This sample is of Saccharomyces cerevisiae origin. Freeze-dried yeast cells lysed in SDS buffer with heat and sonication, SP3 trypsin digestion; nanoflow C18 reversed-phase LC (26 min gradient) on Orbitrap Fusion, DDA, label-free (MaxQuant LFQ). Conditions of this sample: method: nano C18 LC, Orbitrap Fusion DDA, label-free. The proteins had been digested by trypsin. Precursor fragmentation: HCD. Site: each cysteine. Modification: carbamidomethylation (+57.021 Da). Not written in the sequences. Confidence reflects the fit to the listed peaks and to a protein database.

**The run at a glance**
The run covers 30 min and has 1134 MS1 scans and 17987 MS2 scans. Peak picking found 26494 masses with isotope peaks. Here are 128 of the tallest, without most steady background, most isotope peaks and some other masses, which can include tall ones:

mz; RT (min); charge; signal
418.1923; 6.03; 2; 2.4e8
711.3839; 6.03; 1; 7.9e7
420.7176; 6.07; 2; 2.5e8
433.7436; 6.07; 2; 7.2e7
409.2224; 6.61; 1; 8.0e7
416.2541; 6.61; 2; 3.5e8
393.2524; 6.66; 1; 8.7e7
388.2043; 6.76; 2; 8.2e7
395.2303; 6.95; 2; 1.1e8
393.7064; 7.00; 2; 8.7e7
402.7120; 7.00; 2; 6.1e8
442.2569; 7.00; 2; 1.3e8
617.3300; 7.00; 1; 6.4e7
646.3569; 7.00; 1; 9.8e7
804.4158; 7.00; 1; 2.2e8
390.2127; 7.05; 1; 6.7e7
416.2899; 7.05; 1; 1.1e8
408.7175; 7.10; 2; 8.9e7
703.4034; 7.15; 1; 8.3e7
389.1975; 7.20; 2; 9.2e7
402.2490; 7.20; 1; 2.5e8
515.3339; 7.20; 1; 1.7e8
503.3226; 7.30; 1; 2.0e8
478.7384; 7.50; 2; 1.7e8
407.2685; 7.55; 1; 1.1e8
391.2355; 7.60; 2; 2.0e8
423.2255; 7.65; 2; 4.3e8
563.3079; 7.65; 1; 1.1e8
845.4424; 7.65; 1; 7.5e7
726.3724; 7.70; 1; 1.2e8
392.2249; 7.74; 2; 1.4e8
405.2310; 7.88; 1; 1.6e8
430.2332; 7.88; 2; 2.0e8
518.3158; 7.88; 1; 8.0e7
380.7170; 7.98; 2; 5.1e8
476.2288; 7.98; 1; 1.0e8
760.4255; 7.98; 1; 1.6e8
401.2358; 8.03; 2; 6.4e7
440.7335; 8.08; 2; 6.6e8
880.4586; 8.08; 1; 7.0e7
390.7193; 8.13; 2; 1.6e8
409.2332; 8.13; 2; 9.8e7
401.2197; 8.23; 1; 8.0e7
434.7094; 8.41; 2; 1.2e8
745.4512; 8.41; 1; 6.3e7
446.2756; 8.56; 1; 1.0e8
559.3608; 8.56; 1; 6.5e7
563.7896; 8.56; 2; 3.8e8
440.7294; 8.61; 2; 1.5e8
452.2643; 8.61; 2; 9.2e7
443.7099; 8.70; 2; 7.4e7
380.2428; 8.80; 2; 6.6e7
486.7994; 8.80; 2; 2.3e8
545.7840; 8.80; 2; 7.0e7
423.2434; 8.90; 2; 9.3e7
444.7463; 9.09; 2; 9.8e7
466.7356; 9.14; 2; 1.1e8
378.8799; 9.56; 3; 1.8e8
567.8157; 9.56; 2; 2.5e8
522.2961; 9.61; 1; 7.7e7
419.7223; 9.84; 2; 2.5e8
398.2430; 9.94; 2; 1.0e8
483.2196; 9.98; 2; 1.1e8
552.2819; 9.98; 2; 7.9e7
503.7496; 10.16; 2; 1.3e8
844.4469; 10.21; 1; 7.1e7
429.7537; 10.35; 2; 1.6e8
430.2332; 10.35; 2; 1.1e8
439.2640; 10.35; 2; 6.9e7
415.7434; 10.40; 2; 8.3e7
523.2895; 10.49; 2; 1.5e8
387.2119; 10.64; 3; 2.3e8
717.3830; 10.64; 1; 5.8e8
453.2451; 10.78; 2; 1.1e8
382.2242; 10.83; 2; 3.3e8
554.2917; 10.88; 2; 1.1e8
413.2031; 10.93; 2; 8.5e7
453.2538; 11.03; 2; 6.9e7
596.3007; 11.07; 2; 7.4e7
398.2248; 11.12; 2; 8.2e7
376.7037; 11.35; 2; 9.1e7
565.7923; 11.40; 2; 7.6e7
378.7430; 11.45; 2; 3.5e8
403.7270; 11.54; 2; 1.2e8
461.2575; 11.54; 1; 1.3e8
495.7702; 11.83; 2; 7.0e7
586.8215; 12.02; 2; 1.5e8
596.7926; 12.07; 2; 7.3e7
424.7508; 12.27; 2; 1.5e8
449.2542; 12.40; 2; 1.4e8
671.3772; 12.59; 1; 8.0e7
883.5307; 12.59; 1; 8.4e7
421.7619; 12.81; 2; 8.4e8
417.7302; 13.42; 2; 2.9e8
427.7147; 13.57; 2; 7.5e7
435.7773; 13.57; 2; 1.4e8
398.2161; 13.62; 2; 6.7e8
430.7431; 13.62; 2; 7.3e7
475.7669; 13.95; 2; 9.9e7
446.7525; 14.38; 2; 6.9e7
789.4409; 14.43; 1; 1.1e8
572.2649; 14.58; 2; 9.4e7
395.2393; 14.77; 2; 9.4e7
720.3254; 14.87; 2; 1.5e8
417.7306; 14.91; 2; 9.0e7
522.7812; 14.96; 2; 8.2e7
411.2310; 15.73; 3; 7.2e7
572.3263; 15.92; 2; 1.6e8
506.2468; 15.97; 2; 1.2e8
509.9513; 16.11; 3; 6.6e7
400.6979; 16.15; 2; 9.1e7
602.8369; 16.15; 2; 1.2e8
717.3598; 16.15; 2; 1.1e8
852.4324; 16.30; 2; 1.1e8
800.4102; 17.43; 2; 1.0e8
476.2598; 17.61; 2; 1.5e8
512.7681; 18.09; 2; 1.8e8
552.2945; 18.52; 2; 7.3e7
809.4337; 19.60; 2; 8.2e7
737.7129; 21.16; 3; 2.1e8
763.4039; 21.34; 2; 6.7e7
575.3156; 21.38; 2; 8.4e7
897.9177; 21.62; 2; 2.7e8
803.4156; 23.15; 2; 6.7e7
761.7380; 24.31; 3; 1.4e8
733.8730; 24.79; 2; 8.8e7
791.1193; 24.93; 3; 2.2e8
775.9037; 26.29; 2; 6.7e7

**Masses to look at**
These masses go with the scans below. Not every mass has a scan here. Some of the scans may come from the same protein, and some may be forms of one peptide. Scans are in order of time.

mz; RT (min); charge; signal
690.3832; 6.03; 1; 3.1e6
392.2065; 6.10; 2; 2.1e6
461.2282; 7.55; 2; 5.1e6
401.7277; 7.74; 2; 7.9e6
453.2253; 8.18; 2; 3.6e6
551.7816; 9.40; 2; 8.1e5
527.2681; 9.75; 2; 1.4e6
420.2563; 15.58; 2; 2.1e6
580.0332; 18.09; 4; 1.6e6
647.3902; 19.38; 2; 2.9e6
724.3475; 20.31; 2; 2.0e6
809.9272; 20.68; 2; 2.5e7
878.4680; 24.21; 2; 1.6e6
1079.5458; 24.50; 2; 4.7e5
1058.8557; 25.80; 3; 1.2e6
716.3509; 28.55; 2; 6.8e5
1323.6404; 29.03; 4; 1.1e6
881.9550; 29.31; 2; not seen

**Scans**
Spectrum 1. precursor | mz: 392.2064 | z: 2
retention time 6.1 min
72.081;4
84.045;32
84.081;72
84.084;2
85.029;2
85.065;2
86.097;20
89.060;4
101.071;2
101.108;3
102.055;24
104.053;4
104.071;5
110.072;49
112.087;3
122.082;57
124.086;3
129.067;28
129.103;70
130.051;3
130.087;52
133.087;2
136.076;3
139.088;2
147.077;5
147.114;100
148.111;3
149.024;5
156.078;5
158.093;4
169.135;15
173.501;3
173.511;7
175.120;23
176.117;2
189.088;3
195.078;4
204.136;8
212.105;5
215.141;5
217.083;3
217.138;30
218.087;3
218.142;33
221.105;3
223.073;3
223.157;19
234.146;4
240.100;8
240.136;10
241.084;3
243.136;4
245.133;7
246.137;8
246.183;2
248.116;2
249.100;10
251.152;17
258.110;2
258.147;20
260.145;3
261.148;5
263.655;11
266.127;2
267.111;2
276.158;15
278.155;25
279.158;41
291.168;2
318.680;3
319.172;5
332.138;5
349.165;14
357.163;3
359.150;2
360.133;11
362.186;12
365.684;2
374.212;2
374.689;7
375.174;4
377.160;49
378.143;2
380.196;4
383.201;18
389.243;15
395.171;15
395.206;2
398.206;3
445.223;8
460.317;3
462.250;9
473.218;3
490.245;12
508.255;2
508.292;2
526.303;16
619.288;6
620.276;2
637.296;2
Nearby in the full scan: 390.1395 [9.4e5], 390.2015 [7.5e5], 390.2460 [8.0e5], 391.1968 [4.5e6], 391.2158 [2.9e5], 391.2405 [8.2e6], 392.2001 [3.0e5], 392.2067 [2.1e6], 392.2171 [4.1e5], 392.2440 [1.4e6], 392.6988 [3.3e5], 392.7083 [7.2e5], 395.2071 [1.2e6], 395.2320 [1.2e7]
Labelled peaks:
84.045,immonium E-H2O
84.081,immonium K-NH3
86.097,immonium L/I
101.108,immonium K
102.055,immonium E
110.072,immonium H
129.103,y1-H2O
130.087,y1-NH3
147.114,y1
240.100,b3-H2O
258.110,b3
258.147,y2-H2O
263.655,y4^2
276.158,y2
362.186,HIE-H2O internal
377.160,b4-H2O
380.196,HIE internal
383.201,precursor-H2O^2
389.243,y3
395.171,b4
490.245,b5-H2O
508.255,b5
508.292,y4-H2O
526.303,y4
619.288,b6-H2O
637.296,b6
Leading candidate: DAAHIEK
Chance of being right: 85%
Could also be: another sequence or form - 15%
Source protein: DNA-directed RNA polymerase II subunit RPB1 (RPO21, P04050)

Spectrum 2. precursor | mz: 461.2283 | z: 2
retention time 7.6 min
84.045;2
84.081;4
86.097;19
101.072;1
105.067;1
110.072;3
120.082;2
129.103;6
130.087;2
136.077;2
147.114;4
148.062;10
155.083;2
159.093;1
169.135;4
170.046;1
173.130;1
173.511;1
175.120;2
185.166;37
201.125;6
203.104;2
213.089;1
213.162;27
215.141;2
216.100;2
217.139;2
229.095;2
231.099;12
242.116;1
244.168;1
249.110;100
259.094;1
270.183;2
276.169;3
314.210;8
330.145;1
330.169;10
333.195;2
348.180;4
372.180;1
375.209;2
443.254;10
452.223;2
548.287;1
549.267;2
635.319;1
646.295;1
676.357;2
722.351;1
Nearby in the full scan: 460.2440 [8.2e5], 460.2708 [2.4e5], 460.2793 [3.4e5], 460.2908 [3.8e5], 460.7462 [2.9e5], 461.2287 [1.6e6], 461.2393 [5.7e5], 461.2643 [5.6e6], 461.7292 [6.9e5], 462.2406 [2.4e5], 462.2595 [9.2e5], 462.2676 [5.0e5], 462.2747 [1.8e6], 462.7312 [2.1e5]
Labelled peaks:
84.045,immonium Q-NH3
84.081,immonium K-NH3
101.072,a1
129.103,y1-H2O
130.087,y1-NH3
147.114,y1
159.093,immonium W
333.195,y2
452.223,precursor-H2O^2
548.287,y4
635.319,y5
722.351,y6
Leading candidate: QASSSQWK
Chance of being right: 90%
Could also be: none
Source protein: Acetyl-CoA carboxylase (ACC1, Q00955)

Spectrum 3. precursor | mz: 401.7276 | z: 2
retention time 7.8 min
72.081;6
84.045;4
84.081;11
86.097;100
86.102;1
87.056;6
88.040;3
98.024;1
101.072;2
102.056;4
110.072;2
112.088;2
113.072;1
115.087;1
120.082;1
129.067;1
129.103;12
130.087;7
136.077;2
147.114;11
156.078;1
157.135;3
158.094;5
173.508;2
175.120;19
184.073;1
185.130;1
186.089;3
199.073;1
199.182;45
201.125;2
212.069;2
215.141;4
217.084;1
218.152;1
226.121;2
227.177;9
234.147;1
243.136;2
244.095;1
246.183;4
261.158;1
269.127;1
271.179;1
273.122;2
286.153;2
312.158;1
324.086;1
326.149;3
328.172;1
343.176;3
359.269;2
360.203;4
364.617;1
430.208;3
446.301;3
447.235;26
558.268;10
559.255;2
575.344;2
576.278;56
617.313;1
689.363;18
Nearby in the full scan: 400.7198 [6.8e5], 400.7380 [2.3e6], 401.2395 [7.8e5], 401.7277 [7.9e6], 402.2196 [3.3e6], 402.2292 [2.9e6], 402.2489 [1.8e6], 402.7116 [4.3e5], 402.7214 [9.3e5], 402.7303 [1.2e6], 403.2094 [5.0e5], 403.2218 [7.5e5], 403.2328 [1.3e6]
Labelled peaks:
84.045,immonium E-H2O
86.097,immonium L/I
101.072,immonium Q
102.056,immonium E
112.088,immonium R-NH3
158.094,y1-NH3
175.120,y1
186.089,GQ internal
199.073,ES-H2O internal
199.182,a2
215.141,LE-CO internal
217.084,ES internal
227.177,b2
243.136,LE internal
273.122,SGQ internal
286.153,y2-NH3
343.176,y3-NH3
360.203,y3
430.208,y4-NH3
447.235,y4
558.268,y5-H2O
559.255,y5-NH3
576.278,y5
689.363,y6
Leading candidate: LLESGQR
Chance of being right: 99%
Could also be: none
Source protein: Obg-like ATPase 1 (OLA1, P38219)

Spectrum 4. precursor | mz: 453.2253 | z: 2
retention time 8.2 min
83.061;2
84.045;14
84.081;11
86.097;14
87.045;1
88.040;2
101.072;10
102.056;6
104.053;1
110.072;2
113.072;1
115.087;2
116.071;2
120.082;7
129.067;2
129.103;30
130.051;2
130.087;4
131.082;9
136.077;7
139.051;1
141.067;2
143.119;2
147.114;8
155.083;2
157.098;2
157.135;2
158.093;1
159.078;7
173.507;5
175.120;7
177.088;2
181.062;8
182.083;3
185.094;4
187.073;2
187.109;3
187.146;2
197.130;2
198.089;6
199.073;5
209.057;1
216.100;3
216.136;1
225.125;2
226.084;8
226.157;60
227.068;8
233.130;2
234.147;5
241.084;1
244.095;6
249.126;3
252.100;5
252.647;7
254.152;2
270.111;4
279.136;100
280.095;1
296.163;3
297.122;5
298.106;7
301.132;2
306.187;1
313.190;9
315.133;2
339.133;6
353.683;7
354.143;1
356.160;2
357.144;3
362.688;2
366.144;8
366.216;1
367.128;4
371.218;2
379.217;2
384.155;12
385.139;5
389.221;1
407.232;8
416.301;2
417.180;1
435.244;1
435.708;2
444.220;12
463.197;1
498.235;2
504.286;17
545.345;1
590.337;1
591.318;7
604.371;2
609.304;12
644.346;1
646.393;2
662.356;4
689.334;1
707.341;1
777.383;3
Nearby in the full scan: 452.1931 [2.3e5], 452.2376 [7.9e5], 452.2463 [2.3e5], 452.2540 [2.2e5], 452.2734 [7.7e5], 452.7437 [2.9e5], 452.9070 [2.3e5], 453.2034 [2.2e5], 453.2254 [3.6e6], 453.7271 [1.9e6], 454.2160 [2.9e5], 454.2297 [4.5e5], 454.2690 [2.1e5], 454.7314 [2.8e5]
Labelled peaks:
84.045,immonium Q-NH3
84.081,immonium K-NH3
88.040,immonium D
101.072,a1
131.082,AS-CO internal
136.077,immonium Y
141.067,AS-H2O internal
157.098,SP-CO internal
159.078,AS internal
182.083,y1
185.094,SP internal
187.073,DA internal
216.100,a2
226.084,b2-H2O
226.157,PK internal
227.068,b2-NH3
244.095,b2
252.647,y4^2
279.136,y2
296.163,y5^2
297.122,b3-H2O
298.106,b3-NH3
313.190,SPK internal
315.133,b3
353.683,b7-H2O^2
362.688,b7^2
384.155,b4-H2O
385.139,b4-NH3
389.221,y3-H2O
407.232,y3
444.220,precursor-H2O^2
504.286,y4
591.318,y5
609.304,b6-H2O
644.346,y6-H2O
662.356,y6
707.341,b7-NH3
777.383,y7
Leading candidate: QDASPKPY
Chance of being right: 99%
Could also be: none
Source protein: Large ribosomal subunit protein eL8A (RPL8A, P17076) (or a close relative)

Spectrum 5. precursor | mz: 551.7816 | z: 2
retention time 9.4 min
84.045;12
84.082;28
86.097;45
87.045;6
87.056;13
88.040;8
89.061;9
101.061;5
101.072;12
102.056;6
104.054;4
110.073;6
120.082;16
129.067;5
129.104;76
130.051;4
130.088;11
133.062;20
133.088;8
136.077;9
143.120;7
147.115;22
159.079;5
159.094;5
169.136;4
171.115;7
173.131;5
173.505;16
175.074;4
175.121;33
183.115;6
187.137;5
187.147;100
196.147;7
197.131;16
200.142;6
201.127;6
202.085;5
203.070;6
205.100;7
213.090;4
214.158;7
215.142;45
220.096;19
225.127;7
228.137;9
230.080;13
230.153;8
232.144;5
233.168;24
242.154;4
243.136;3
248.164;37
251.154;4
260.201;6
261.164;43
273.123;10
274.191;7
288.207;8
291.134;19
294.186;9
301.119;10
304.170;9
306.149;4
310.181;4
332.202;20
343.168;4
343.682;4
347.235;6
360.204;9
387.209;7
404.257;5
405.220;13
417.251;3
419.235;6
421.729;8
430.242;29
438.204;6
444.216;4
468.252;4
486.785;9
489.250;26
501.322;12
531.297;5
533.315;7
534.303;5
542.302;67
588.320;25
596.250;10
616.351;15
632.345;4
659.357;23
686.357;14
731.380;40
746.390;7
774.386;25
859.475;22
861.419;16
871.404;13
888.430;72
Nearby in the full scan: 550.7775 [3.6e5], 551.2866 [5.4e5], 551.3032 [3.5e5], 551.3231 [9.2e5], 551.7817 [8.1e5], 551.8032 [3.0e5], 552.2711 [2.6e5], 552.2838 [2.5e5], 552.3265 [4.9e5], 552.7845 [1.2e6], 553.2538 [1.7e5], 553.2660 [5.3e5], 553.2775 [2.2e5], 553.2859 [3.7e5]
Labelled peaks:
84.045,immonium E-H2O
86.097,immonium L/I
87.056,immonium N
88.040,immonium D
101.072,a1
102.056,immonium E
175.121,y1
214.158,a2
225.127,b2-NH3
242.154,b2
288.207,y2
417.251,y3
531.297,y4
632.345,y5
746.390,y6
861.419,y7
Leading candidate: QLDNTNEIR
Chance of being right: 90%
Could also be: none
Source protein: Ras-like protein 1 (RAS1, P01119)

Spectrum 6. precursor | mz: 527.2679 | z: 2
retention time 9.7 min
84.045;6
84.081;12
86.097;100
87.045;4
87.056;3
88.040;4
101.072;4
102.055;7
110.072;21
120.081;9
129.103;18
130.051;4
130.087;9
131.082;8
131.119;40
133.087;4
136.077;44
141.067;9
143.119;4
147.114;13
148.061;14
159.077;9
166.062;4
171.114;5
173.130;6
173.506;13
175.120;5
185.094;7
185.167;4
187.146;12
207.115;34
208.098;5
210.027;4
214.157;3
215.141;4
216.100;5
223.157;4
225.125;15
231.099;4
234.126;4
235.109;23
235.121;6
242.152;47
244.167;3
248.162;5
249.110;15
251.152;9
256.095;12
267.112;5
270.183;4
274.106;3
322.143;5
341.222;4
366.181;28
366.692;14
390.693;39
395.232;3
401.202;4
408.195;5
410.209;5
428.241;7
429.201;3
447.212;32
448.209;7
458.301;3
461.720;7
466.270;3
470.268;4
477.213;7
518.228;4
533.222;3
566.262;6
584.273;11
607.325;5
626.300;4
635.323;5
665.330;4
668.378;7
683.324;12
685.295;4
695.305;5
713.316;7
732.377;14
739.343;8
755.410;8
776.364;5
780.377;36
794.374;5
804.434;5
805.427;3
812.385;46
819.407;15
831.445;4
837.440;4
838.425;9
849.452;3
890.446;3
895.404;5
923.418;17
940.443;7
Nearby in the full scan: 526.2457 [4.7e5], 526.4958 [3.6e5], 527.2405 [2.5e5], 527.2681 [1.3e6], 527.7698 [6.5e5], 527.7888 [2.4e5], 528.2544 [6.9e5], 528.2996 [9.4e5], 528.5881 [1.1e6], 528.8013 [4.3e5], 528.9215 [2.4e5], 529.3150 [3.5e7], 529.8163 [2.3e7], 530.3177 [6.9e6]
Labelled peaks:
84.045,immonium E-H2O
86.097,immonium L/I
101.072,immonium Q
102.055,immonium E
110.072,immonium H
130.051,y1-H2O
148.061,y1
214.157,a2
225.125,b2-NH3
231.099,y2-H2O
242.152,b2
249.110,y2
341.222,b3
366.181,VEH internal
429.201,y4-H2O
447.212,y4
461.720,y8-H2O^2
470.268,b4
566.262,y5-H2O
584.273,y5
607.325,b5
695.305,y6-H2O
713.316,y6
794.374,y7-H2O
805.427,b7
812.385,y7
923.418,y8-NH3
940.443,y8
Leading candidate: LQVEHPTTE
Chance of being right: 99%
Could also be: none
Source protein: Acetyl-CoA carboxylase (ACC1, Q00955) (or a close relative)

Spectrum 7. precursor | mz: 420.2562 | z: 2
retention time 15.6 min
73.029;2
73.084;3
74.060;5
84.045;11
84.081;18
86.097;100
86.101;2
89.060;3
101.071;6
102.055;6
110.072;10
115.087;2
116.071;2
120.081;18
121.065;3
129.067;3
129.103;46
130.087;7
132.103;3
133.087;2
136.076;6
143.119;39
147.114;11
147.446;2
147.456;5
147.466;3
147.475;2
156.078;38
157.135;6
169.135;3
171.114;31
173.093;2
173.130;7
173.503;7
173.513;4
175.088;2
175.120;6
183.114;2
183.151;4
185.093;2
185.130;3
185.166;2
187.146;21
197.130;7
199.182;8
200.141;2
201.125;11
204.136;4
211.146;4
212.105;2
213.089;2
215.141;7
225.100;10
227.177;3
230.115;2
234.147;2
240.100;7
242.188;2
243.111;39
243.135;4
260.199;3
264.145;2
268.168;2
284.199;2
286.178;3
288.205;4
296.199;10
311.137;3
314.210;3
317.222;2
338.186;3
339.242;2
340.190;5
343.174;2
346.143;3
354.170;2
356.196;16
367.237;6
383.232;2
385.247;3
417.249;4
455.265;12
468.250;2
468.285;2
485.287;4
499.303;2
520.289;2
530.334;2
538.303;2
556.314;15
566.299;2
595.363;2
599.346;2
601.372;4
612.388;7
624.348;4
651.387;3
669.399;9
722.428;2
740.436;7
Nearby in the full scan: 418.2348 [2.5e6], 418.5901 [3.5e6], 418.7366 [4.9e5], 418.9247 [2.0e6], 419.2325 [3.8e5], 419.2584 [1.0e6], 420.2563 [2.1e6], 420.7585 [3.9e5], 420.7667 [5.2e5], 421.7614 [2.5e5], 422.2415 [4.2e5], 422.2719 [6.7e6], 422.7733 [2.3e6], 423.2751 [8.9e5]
Labelled peaks:
74.060,immonium T
86.097,immonium L/I
110.072,immonium H
143.119,a2
156.078,y1
157.135,AL-CO internal
171.114,b2
173.130,TV-CO internal
183.114,TV-H2O internal
185.130,AL internal
187.146,LT-CO internal
197.130,LT-H2O internal
201.125,TV internal
215.141,LT internal
225.100,y2-H2O
243.111,y2
268.168,ALT-H2O internal
284.199,b3
286.178,ALT internal
296.199,LTV-H2O internal
314.210,LTV internal
338.186,y3-H2O
356.196,y3
367.237,b4-H2O
385.247,b4
455.265,y4
538.303,y5-H2O
556.314,y5
651.387,y6-H2O
669.399,y6
722.428,y7-H2O
740.436,y7
Leading candidate: VALTVLSH
Chance of being right: 99%
Could also be: none
Source protein: Acetyl-CoA carboxylase (ACC1, Q00955)

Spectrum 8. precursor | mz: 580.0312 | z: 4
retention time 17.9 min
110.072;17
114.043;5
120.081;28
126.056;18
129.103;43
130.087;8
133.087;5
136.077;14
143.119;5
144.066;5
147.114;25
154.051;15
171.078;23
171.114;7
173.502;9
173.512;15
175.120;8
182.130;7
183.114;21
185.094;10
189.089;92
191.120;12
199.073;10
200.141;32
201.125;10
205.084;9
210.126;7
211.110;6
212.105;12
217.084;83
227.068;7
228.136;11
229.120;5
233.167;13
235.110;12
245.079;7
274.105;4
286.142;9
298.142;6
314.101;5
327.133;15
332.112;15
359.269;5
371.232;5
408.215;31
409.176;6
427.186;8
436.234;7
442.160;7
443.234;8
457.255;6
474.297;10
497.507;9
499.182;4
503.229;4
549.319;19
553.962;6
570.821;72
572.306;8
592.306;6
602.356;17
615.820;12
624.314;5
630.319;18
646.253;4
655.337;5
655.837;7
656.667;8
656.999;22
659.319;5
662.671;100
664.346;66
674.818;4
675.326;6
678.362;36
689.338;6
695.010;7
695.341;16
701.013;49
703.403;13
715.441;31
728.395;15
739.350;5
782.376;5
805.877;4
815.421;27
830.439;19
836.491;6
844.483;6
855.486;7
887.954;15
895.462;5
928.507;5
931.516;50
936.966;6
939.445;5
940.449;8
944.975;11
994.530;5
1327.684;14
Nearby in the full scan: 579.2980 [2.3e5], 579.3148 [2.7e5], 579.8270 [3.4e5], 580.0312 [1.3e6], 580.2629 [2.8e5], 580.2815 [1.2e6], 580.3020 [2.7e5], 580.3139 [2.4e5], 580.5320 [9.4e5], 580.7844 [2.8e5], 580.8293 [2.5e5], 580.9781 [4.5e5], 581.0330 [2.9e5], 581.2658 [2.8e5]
Labelled peaks:
110.072,immonium H
120.081,immonium F
175.120,y1
185.094,PS internal
189.089,a2
199.073,b2-H2O
200.141,LN-CO internal
212.105,PN internal
217.084,b2
227.068,ED-H2O internal
228.136,LN internal
245.079,ED internal
314.101,b3-H2O
327.133,DPN internal
332.112,b3
408.215,y6^2
436.234,y3
442.160,DPND internal
443.234,y12^3
549.319,y4
553.962,y15^3
572.306,y10^2
592.306,y16^3
615.820,y11^2
630.319,y17^3
655.337,y12-H2O^2
655.837,y12-NH3^2
659.319,PNDGFK internal
662.671,y18^3
664.346,y12^2
678.362,y5
701.013,y19^3
728.395,y13^2
815.421,y6
830.439,y15^2
887.954,y16^2
928.507,y7
944.975,y17^2
1327.684,y12
Leading candidate: SEDPNDGFKPSGGTLHELNFR
Chance of being right: 99%
Could also be: none
Source protein: Acetyl-CoA carboxylase (ACC1, Q00955)

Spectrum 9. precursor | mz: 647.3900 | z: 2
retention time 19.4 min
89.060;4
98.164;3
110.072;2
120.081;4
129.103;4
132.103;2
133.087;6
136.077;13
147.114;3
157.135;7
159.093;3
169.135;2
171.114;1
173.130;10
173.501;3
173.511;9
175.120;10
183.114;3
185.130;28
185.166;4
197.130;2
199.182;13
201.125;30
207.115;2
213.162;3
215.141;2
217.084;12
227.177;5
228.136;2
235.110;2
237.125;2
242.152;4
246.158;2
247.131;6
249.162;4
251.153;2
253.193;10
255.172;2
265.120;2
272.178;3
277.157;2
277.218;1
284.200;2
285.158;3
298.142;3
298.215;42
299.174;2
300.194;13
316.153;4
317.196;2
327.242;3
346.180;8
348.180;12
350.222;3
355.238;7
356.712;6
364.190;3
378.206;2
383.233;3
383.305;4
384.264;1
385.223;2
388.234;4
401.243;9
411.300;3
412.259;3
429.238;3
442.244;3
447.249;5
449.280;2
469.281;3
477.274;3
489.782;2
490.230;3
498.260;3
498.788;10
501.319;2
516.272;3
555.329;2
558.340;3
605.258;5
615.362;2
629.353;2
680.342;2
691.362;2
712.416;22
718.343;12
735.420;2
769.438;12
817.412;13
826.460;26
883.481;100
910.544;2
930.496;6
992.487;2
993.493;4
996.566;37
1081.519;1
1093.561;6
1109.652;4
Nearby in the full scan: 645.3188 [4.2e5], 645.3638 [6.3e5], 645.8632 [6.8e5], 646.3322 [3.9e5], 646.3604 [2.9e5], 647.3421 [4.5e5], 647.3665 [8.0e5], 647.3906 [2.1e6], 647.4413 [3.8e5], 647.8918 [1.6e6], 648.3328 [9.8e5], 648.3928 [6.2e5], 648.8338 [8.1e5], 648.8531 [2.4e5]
Labelled peaks:
157.135,a2
171.114,IG internal
175.120,y1
185.130,b2
199.182,II-CO internal
227.177,II internal
228.136,IGG internal
242.152,GLA internal
246.158,y2
284.200,IIG internal
285.158,IGGG internal
298.215,b3
299.174,GGLA internal
317.196,y3
355.238,AIIG internal
356.712,y8^2
383.305,a4
385.223,y9^2
388.234,y4
411.300,b4
442.244,y11^2
498.788,y12^2
501.319,y5
555.329,y13^2
558.340,y6
615.362,y7
712.416,y8
769.438,y9
826.460,y10
883.481,y11
996.566,y12
1109.652,y13
Leading candidate: LAIIGGGPGGLAAAR
Chance of being right: 99%
Could also be: none
Source protein: Thiol-specific monooxygenase (FMO1, P38866)

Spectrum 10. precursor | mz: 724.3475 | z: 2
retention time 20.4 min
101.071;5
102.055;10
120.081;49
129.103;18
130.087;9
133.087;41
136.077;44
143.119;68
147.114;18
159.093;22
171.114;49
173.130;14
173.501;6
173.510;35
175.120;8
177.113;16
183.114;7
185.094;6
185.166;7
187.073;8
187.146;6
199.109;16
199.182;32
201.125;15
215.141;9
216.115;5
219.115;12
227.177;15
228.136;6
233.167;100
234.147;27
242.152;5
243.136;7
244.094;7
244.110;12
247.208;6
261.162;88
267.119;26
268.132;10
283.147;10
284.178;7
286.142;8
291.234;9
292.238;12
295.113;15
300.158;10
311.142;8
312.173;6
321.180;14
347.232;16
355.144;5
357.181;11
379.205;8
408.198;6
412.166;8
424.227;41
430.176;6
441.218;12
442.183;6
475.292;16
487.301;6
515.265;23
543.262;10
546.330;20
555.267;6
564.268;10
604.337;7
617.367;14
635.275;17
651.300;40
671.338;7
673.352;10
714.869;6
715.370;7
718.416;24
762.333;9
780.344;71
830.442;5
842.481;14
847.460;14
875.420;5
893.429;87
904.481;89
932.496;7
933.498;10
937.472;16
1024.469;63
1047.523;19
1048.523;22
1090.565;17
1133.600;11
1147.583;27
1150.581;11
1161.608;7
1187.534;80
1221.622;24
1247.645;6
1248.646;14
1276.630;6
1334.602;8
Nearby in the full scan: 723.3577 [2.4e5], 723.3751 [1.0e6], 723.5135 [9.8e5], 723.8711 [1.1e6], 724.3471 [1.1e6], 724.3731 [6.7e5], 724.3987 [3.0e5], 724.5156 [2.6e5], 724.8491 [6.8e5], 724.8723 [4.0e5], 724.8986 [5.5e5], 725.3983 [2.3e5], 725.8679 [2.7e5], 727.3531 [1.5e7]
Labelled peaks:
102.055,immonium E
120.081,immonium F
129.103,y1-H2O
130.087,y1-NH3
136.077,immonium Y
147.114,y1
233.167,a2
234.147,y2
261.162,b2
321.180,y3
408.198,YML internal
424.227,b3
442.183,FYM internal
555.267,b4
564.268,y5
651.300,y6
762.333,y7-H2O
780.344,y7
875.420,y8-H2O
893.429,y8
1024.469,y9
1187.534,y10
1334.602,y11
Leading candidate: LFYMLESNESSK
Chance of being right: 99%
Could also be: none
Source protein: Importin subunit beta-4 (KAP123, P40069)

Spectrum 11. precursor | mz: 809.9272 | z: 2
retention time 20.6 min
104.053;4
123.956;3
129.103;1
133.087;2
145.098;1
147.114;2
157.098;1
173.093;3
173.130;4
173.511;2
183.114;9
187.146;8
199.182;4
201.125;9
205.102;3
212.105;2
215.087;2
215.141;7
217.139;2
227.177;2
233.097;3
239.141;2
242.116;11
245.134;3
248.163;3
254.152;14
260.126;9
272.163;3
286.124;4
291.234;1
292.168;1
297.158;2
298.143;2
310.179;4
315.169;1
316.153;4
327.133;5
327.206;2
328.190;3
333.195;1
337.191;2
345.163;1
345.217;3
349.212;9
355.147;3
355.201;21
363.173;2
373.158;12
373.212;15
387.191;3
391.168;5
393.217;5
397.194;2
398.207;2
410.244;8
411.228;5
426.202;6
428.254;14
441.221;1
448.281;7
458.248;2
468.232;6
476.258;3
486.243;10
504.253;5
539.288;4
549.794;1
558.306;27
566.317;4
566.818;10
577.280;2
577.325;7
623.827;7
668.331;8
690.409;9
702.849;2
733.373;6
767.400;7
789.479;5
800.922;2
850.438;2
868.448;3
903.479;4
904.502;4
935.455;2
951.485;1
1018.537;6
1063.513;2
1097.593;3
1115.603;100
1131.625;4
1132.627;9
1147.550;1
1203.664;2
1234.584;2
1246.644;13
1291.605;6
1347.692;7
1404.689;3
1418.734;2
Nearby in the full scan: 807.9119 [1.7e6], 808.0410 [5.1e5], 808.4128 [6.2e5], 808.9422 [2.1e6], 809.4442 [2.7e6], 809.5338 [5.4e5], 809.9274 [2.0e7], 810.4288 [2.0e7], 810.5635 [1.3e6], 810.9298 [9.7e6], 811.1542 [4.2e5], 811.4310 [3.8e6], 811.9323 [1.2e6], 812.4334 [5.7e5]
Labelled peaks:
129.103,y1-H2O
147.114,y1
199.182,a2
227.177,b2
333.195,y2
468.232,y8^2
800.922,precursor-H2O^2
935.455,y8
1063.513,y9
Leading candidate: LIETVQTIDSADWK
Chance of being right: 90%
Could also be: none
Source protein: Thiol-specific monooxygenase (FMO1, P38866)

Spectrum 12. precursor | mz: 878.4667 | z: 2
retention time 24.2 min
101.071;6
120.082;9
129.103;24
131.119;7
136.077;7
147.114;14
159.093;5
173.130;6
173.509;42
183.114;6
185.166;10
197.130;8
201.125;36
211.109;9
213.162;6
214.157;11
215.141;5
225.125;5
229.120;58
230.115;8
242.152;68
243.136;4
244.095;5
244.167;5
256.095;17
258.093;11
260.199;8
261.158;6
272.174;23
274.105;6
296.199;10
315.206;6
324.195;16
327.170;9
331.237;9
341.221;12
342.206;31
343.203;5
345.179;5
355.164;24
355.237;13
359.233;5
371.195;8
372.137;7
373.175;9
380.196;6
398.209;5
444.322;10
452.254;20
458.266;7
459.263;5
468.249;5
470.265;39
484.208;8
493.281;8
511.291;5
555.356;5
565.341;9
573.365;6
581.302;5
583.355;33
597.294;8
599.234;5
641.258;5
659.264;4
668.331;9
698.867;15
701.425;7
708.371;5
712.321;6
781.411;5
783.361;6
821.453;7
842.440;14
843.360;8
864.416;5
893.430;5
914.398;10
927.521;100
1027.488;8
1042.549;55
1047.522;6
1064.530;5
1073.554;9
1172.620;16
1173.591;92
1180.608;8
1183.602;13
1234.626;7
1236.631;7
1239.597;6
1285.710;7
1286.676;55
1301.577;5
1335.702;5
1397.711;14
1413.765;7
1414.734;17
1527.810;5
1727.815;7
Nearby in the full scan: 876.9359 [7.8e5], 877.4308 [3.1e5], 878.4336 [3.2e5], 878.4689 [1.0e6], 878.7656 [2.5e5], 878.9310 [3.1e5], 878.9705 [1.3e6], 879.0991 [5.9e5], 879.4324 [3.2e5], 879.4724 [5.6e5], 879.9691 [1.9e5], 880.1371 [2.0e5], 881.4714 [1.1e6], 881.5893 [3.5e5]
Labelled peaks:
101.071,immonium Q
129.103,y1-H2O
147.114,y1
185.166,VI-CO internal
201.125,a2
211.109,b2-H2O
213.162,VI internal
214.157,IQ-CO internal
215.141,EI-CO internal
225.125,EI-H2O internal
229.120,b2
242.152,IQ internal
243.136,EI internal
260.199,y2
324.195,b3-H2O
331.237,y3
341.221,VIQ internal
342.206,b3
355.164,PEQ internal
355.237,IQI internal
371.195,QEI internal
444.322,y4
452.254,b4-H2O
470.265,b4
484.208,PEQE internal
555.356,y5-H2O
565.341,b5-H2O
573.365,y5
583.355,b5
597.294,PEQEI internal
668.331,PEQEIA internal
698.867,y12-H2O^2
701.425,y6
927.521,y8
1042.549,y9
1173.591,y10
1286.676,y11
1397.711,y12-NH3
1414.734,y12
1527.810,y13
Leading candidate: EVIQIMDPEQEIALK
Chance of being right: 99%
Could also be: none
Source protein: NifU-like protein, mitochondrial (NFU1, P32860)

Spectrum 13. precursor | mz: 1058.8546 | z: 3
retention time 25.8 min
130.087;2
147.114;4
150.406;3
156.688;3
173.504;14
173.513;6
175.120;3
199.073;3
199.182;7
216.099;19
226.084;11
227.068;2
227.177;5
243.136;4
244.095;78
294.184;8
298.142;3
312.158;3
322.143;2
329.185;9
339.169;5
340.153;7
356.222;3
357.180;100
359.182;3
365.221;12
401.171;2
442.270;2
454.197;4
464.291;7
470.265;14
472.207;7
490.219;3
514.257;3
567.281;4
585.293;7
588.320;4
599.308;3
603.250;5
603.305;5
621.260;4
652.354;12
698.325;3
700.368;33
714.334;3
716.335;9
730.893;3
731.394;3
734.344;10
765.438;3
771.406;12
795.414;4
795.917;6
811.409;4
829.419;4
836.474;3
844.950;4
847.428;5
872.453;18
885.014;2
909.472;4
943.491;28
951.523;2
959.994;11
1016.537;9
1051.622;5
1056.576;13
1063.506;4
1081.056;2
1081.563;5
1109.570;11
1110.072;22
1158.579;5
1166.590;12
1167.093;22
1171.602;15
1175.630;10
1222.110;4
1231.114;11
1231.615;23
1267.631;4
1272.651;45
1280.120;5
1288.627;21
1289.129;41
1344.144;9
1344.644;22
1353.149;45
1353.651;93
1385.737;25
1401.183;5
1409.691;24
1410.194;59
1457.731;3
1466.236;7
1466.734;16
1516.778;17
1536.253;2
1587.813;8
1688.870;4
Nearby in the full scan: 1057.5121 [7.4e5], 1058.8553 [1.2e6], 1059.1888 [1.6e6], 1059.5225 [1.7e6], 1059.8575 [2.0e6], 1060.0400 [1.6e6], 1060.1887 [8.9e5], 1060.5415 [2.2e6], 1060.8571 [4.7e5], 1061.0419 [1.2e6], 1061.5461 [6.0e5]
Labelled peaks:
130.087,y1-NH3
147.114,y1
199.182,LI-CO internal
216.099,a2
226.084,b2-H2O
227.068,b2-NH3
227.177,LI internal
243.136,EL internal
244.095,b2
294.184,y2
329.185,a3
339.169,b3-H2O
340.153,b3-NH3
356.222,ELI internal
357.180,b3
365.221,y3
442.270,a4
464.291,y4
470.265,b4
588.320,y12^2
599.308,b5
652.354,y6
714.334,b6
730.893,y14^2
731.394,y14^2 13C
765.438,y7
795.414,y15^2
795.917,y15^2 13C
836.474,y8
844.950,y16^2
909.472,y17^2
959.994,y18^2
1016.537,y19^2
1081.056,y20^2
1081.563,y20^2 13C
1109.570,y21^2
1110.072,y21^2 13C
1166.590,y22^2
1167.093,y22^2 13C
1175.630,y12
1222.110,y23-H2O^2
1231.114,y23^2
1231.615,y23^2 13C
1280.120,y24-NH3^2
1288.627,y24^2
1289.129,y24^2 13C
1344.144,y25-H2O^2
1344.644,y25-NH3^2
1353.149,y25^2
1353.651,y25^2 13C
1401.183,y26-NH3^2
1409.691,y26^2
1410.194,y26^2 13C
1457.731,y27-NH3^2
1466.236,y27^2
1466.734,y27^2 13C
Leading candidate: NELIEDENGELTEVEREPGANAIGMVAFK
Chance of being right: 99%
Could also be: none
Source protein: Acetyl-CoA carboxylase (ACC1, Q00955)

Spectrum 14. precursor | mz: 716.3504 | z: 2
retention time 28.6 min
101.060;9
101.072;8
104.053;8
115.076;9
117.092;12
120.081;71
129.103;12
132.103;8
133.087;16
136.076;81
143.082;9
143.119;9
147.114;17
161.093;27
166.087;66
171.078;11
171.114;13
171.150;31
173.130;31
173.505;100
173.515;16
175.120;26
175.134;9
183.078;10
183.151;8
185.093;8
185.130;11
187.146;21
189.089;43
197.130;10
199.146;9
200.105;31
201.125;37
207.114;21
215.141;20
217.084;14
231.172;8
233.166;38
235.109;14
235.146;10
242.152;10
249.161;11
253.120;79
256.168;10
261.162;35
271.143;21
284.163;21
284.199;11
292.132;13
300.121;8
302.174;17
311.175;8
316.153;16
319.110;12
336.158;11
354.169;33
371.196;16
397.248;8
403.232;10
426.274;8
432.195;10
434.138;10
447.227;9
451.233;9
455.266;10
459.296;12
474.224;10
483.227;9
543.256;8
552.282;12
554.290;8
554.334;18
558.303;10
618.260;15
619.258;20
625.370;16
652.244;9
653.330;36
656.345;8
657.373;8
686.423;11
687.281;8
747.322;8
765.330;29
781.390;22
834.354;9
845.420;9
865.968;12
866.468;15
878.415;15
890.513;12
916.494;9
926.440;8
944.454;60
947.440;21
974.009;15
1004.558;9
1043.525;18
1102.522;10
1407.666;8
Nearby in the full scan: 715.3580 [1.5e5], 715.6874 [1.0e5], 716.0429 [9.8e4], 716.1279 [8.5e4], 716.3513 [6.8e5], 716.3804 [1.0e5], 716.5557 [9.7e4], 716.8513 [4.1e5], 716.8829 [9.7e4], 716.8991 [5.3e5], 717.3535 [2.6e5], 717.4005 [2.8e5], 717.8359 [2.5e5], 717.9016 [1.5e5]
Labelled peaks:
120.081,immonium F
166.087,y1
233.166,a2
235.109,y2-H2O
253.120,y2
261.162,b2
284.163,SIT-H2O internal
302.174,SIT internal
319.110,SCA internal
336.158,y3-H2O
354.169,y3
432.195,SCAI internal
434.138,ADSC internal
447.227,b4
554.290,y5
747.322,b7-H2O
765.330,b7
878.415,b8
947.440,b9-H2O
Leading candidate: LFADSCAISITSF
Chance of being right: 99%
Could also be: none
Source protein: Adenylyl-sulfate kinase (MET14, Q02196)

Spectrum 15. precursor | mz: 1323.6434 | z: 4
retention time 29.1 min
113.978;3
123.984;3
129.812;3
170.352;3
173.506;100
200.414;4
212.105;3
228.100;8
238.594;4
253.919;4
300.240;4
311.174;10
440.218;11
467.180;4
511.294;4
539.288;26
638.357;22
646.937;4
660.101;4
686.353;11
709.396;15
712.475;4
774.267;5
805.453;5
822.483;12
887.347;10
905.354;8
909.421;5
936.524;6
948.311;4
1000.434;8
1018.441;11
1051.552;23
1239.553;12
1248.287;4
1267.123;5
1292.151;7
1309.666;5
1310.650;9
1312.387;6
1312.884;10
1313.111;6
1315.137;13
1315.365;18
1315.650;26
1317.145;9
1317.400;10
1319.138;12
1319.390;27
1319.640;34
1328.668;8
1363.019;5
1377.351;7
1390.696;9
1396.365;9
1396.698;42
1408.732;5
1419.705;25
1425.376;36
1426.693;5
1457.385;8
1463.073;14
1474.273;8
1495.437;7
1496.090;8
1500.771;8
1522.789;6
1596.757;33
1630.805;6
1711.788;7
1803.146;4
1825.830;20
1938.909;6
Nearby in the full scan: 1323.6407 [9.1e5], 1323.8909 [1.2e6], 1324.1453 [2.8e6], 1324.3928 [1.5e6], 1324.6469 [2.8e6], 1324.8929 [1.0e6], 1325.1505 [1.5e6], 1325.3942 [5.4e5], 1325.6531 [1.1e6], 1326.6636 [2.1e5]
Labelled peaks: none made
Leading candidate: none found

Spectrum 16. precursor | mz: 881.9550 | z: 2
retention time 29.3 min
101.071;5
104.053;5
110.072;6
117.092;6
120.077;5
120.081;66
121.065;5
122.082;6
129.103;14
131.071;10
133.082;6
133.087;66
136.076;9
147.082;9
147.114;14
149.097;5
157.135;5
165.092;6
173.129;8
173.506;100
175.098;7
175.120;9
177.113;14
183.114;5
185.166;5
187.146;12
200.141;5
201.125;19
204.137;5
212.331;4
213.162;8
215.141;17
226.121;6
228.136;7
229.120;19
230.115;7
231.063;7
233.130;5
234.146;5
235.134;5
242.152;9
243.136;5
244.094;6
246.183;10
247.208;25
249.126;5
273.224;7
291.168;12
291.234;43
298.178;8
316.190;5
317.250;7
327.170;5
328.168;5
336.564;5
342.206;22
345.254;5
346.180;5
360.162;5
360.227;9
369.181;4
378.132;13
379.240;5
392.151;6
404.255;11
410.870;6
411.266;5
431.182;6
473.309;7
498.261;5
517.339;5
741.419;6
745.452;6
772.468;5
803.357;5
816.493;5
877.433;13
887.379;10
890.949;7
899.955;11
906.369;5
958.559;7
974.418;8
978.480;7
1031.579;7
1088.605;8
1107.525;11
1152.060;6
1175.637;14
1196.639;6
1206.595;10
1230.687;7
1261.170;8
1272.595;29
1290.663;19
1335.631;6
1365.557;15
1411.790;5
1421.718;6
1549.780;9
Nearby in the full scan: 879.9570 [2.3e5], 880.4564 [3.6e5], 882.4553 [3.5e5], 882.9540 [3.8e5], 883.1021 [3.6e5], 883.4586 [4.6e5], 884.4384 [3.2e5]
Labelled peaks:
104.053,immonium M
129.103,y1-H2O
147.114,y1
201.125,a2
204.137,y2
229.120,b2
291.168,y3
342.206,b3
404.255,y4
517.339,y5
745.452,y7
816.493,y8
1031.579,y10
1088.605,y11
1175.637,y12
1290.663,y13
1421.718,y14
Leading candidate: LDLMDSGTNALDILSGK
Chance of being right: 99%
Could also be: none
Source protein: Dynamin-related protein DNM1 (DNM1, P54861)

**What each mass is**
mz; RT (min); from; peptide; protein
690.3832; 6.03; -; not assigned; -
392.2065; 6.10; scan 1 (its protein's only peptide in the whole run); DAAHIEK; RPO21 (rests on one peptide)
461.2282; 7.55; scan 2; QASSSQWK; ACC1
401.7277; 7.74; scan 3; LLESGQR; OLA1
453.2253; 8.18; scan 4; QDASPKPY; RPL8A (or a close relative)
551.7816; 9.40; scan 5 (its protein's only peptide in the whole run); QLDNTNEIR; RAS1 (rests on one peptide)
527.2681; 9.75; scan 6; LQVEHPTTE; ACC1 (or a close relative)
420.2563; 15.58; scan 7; VALTVLSH; ACC1
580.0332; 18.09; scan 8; SEDPNDGFKPSGGTLHELNFR; ACC1
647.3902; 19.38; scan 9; LAIIGGGPGGLAAAR; FMO1
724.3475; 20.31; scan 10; LFYMLESNESSK; KAP123
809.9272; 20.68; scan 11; LIETVQTIDSADWK; FMO1
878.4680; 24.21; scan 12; EVIQIMDPEQEIALK; NFU1
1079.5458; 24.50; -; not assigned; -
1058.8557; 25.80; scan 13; NELIEDENGELTEVEREPGANAIGMVAFK; ACC1
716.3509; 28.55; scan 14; LFADSCAISITSF; MET14
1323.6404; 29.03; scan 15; not assigned; -
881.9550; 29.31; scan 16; LDLMDSGTNALDILSGK; DNM1

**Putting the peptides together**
- Scans 2, 6, 7, 8 and 13: 5 peptides of Acetyl-CoA carboxylase (ACC1, Q00955). These scans cover residues 384-392, 461-481, 965-972, 1517-1524 and 1540-1568 of its 2233 residues. 1 of the peptides could also come from a close relative.
- Scans 9 and 11: 2 peptides of Thiol-specific monooxygenase (FMO1, P38866). These scans cover residues 9-23 and 230-243 of its 432 residues.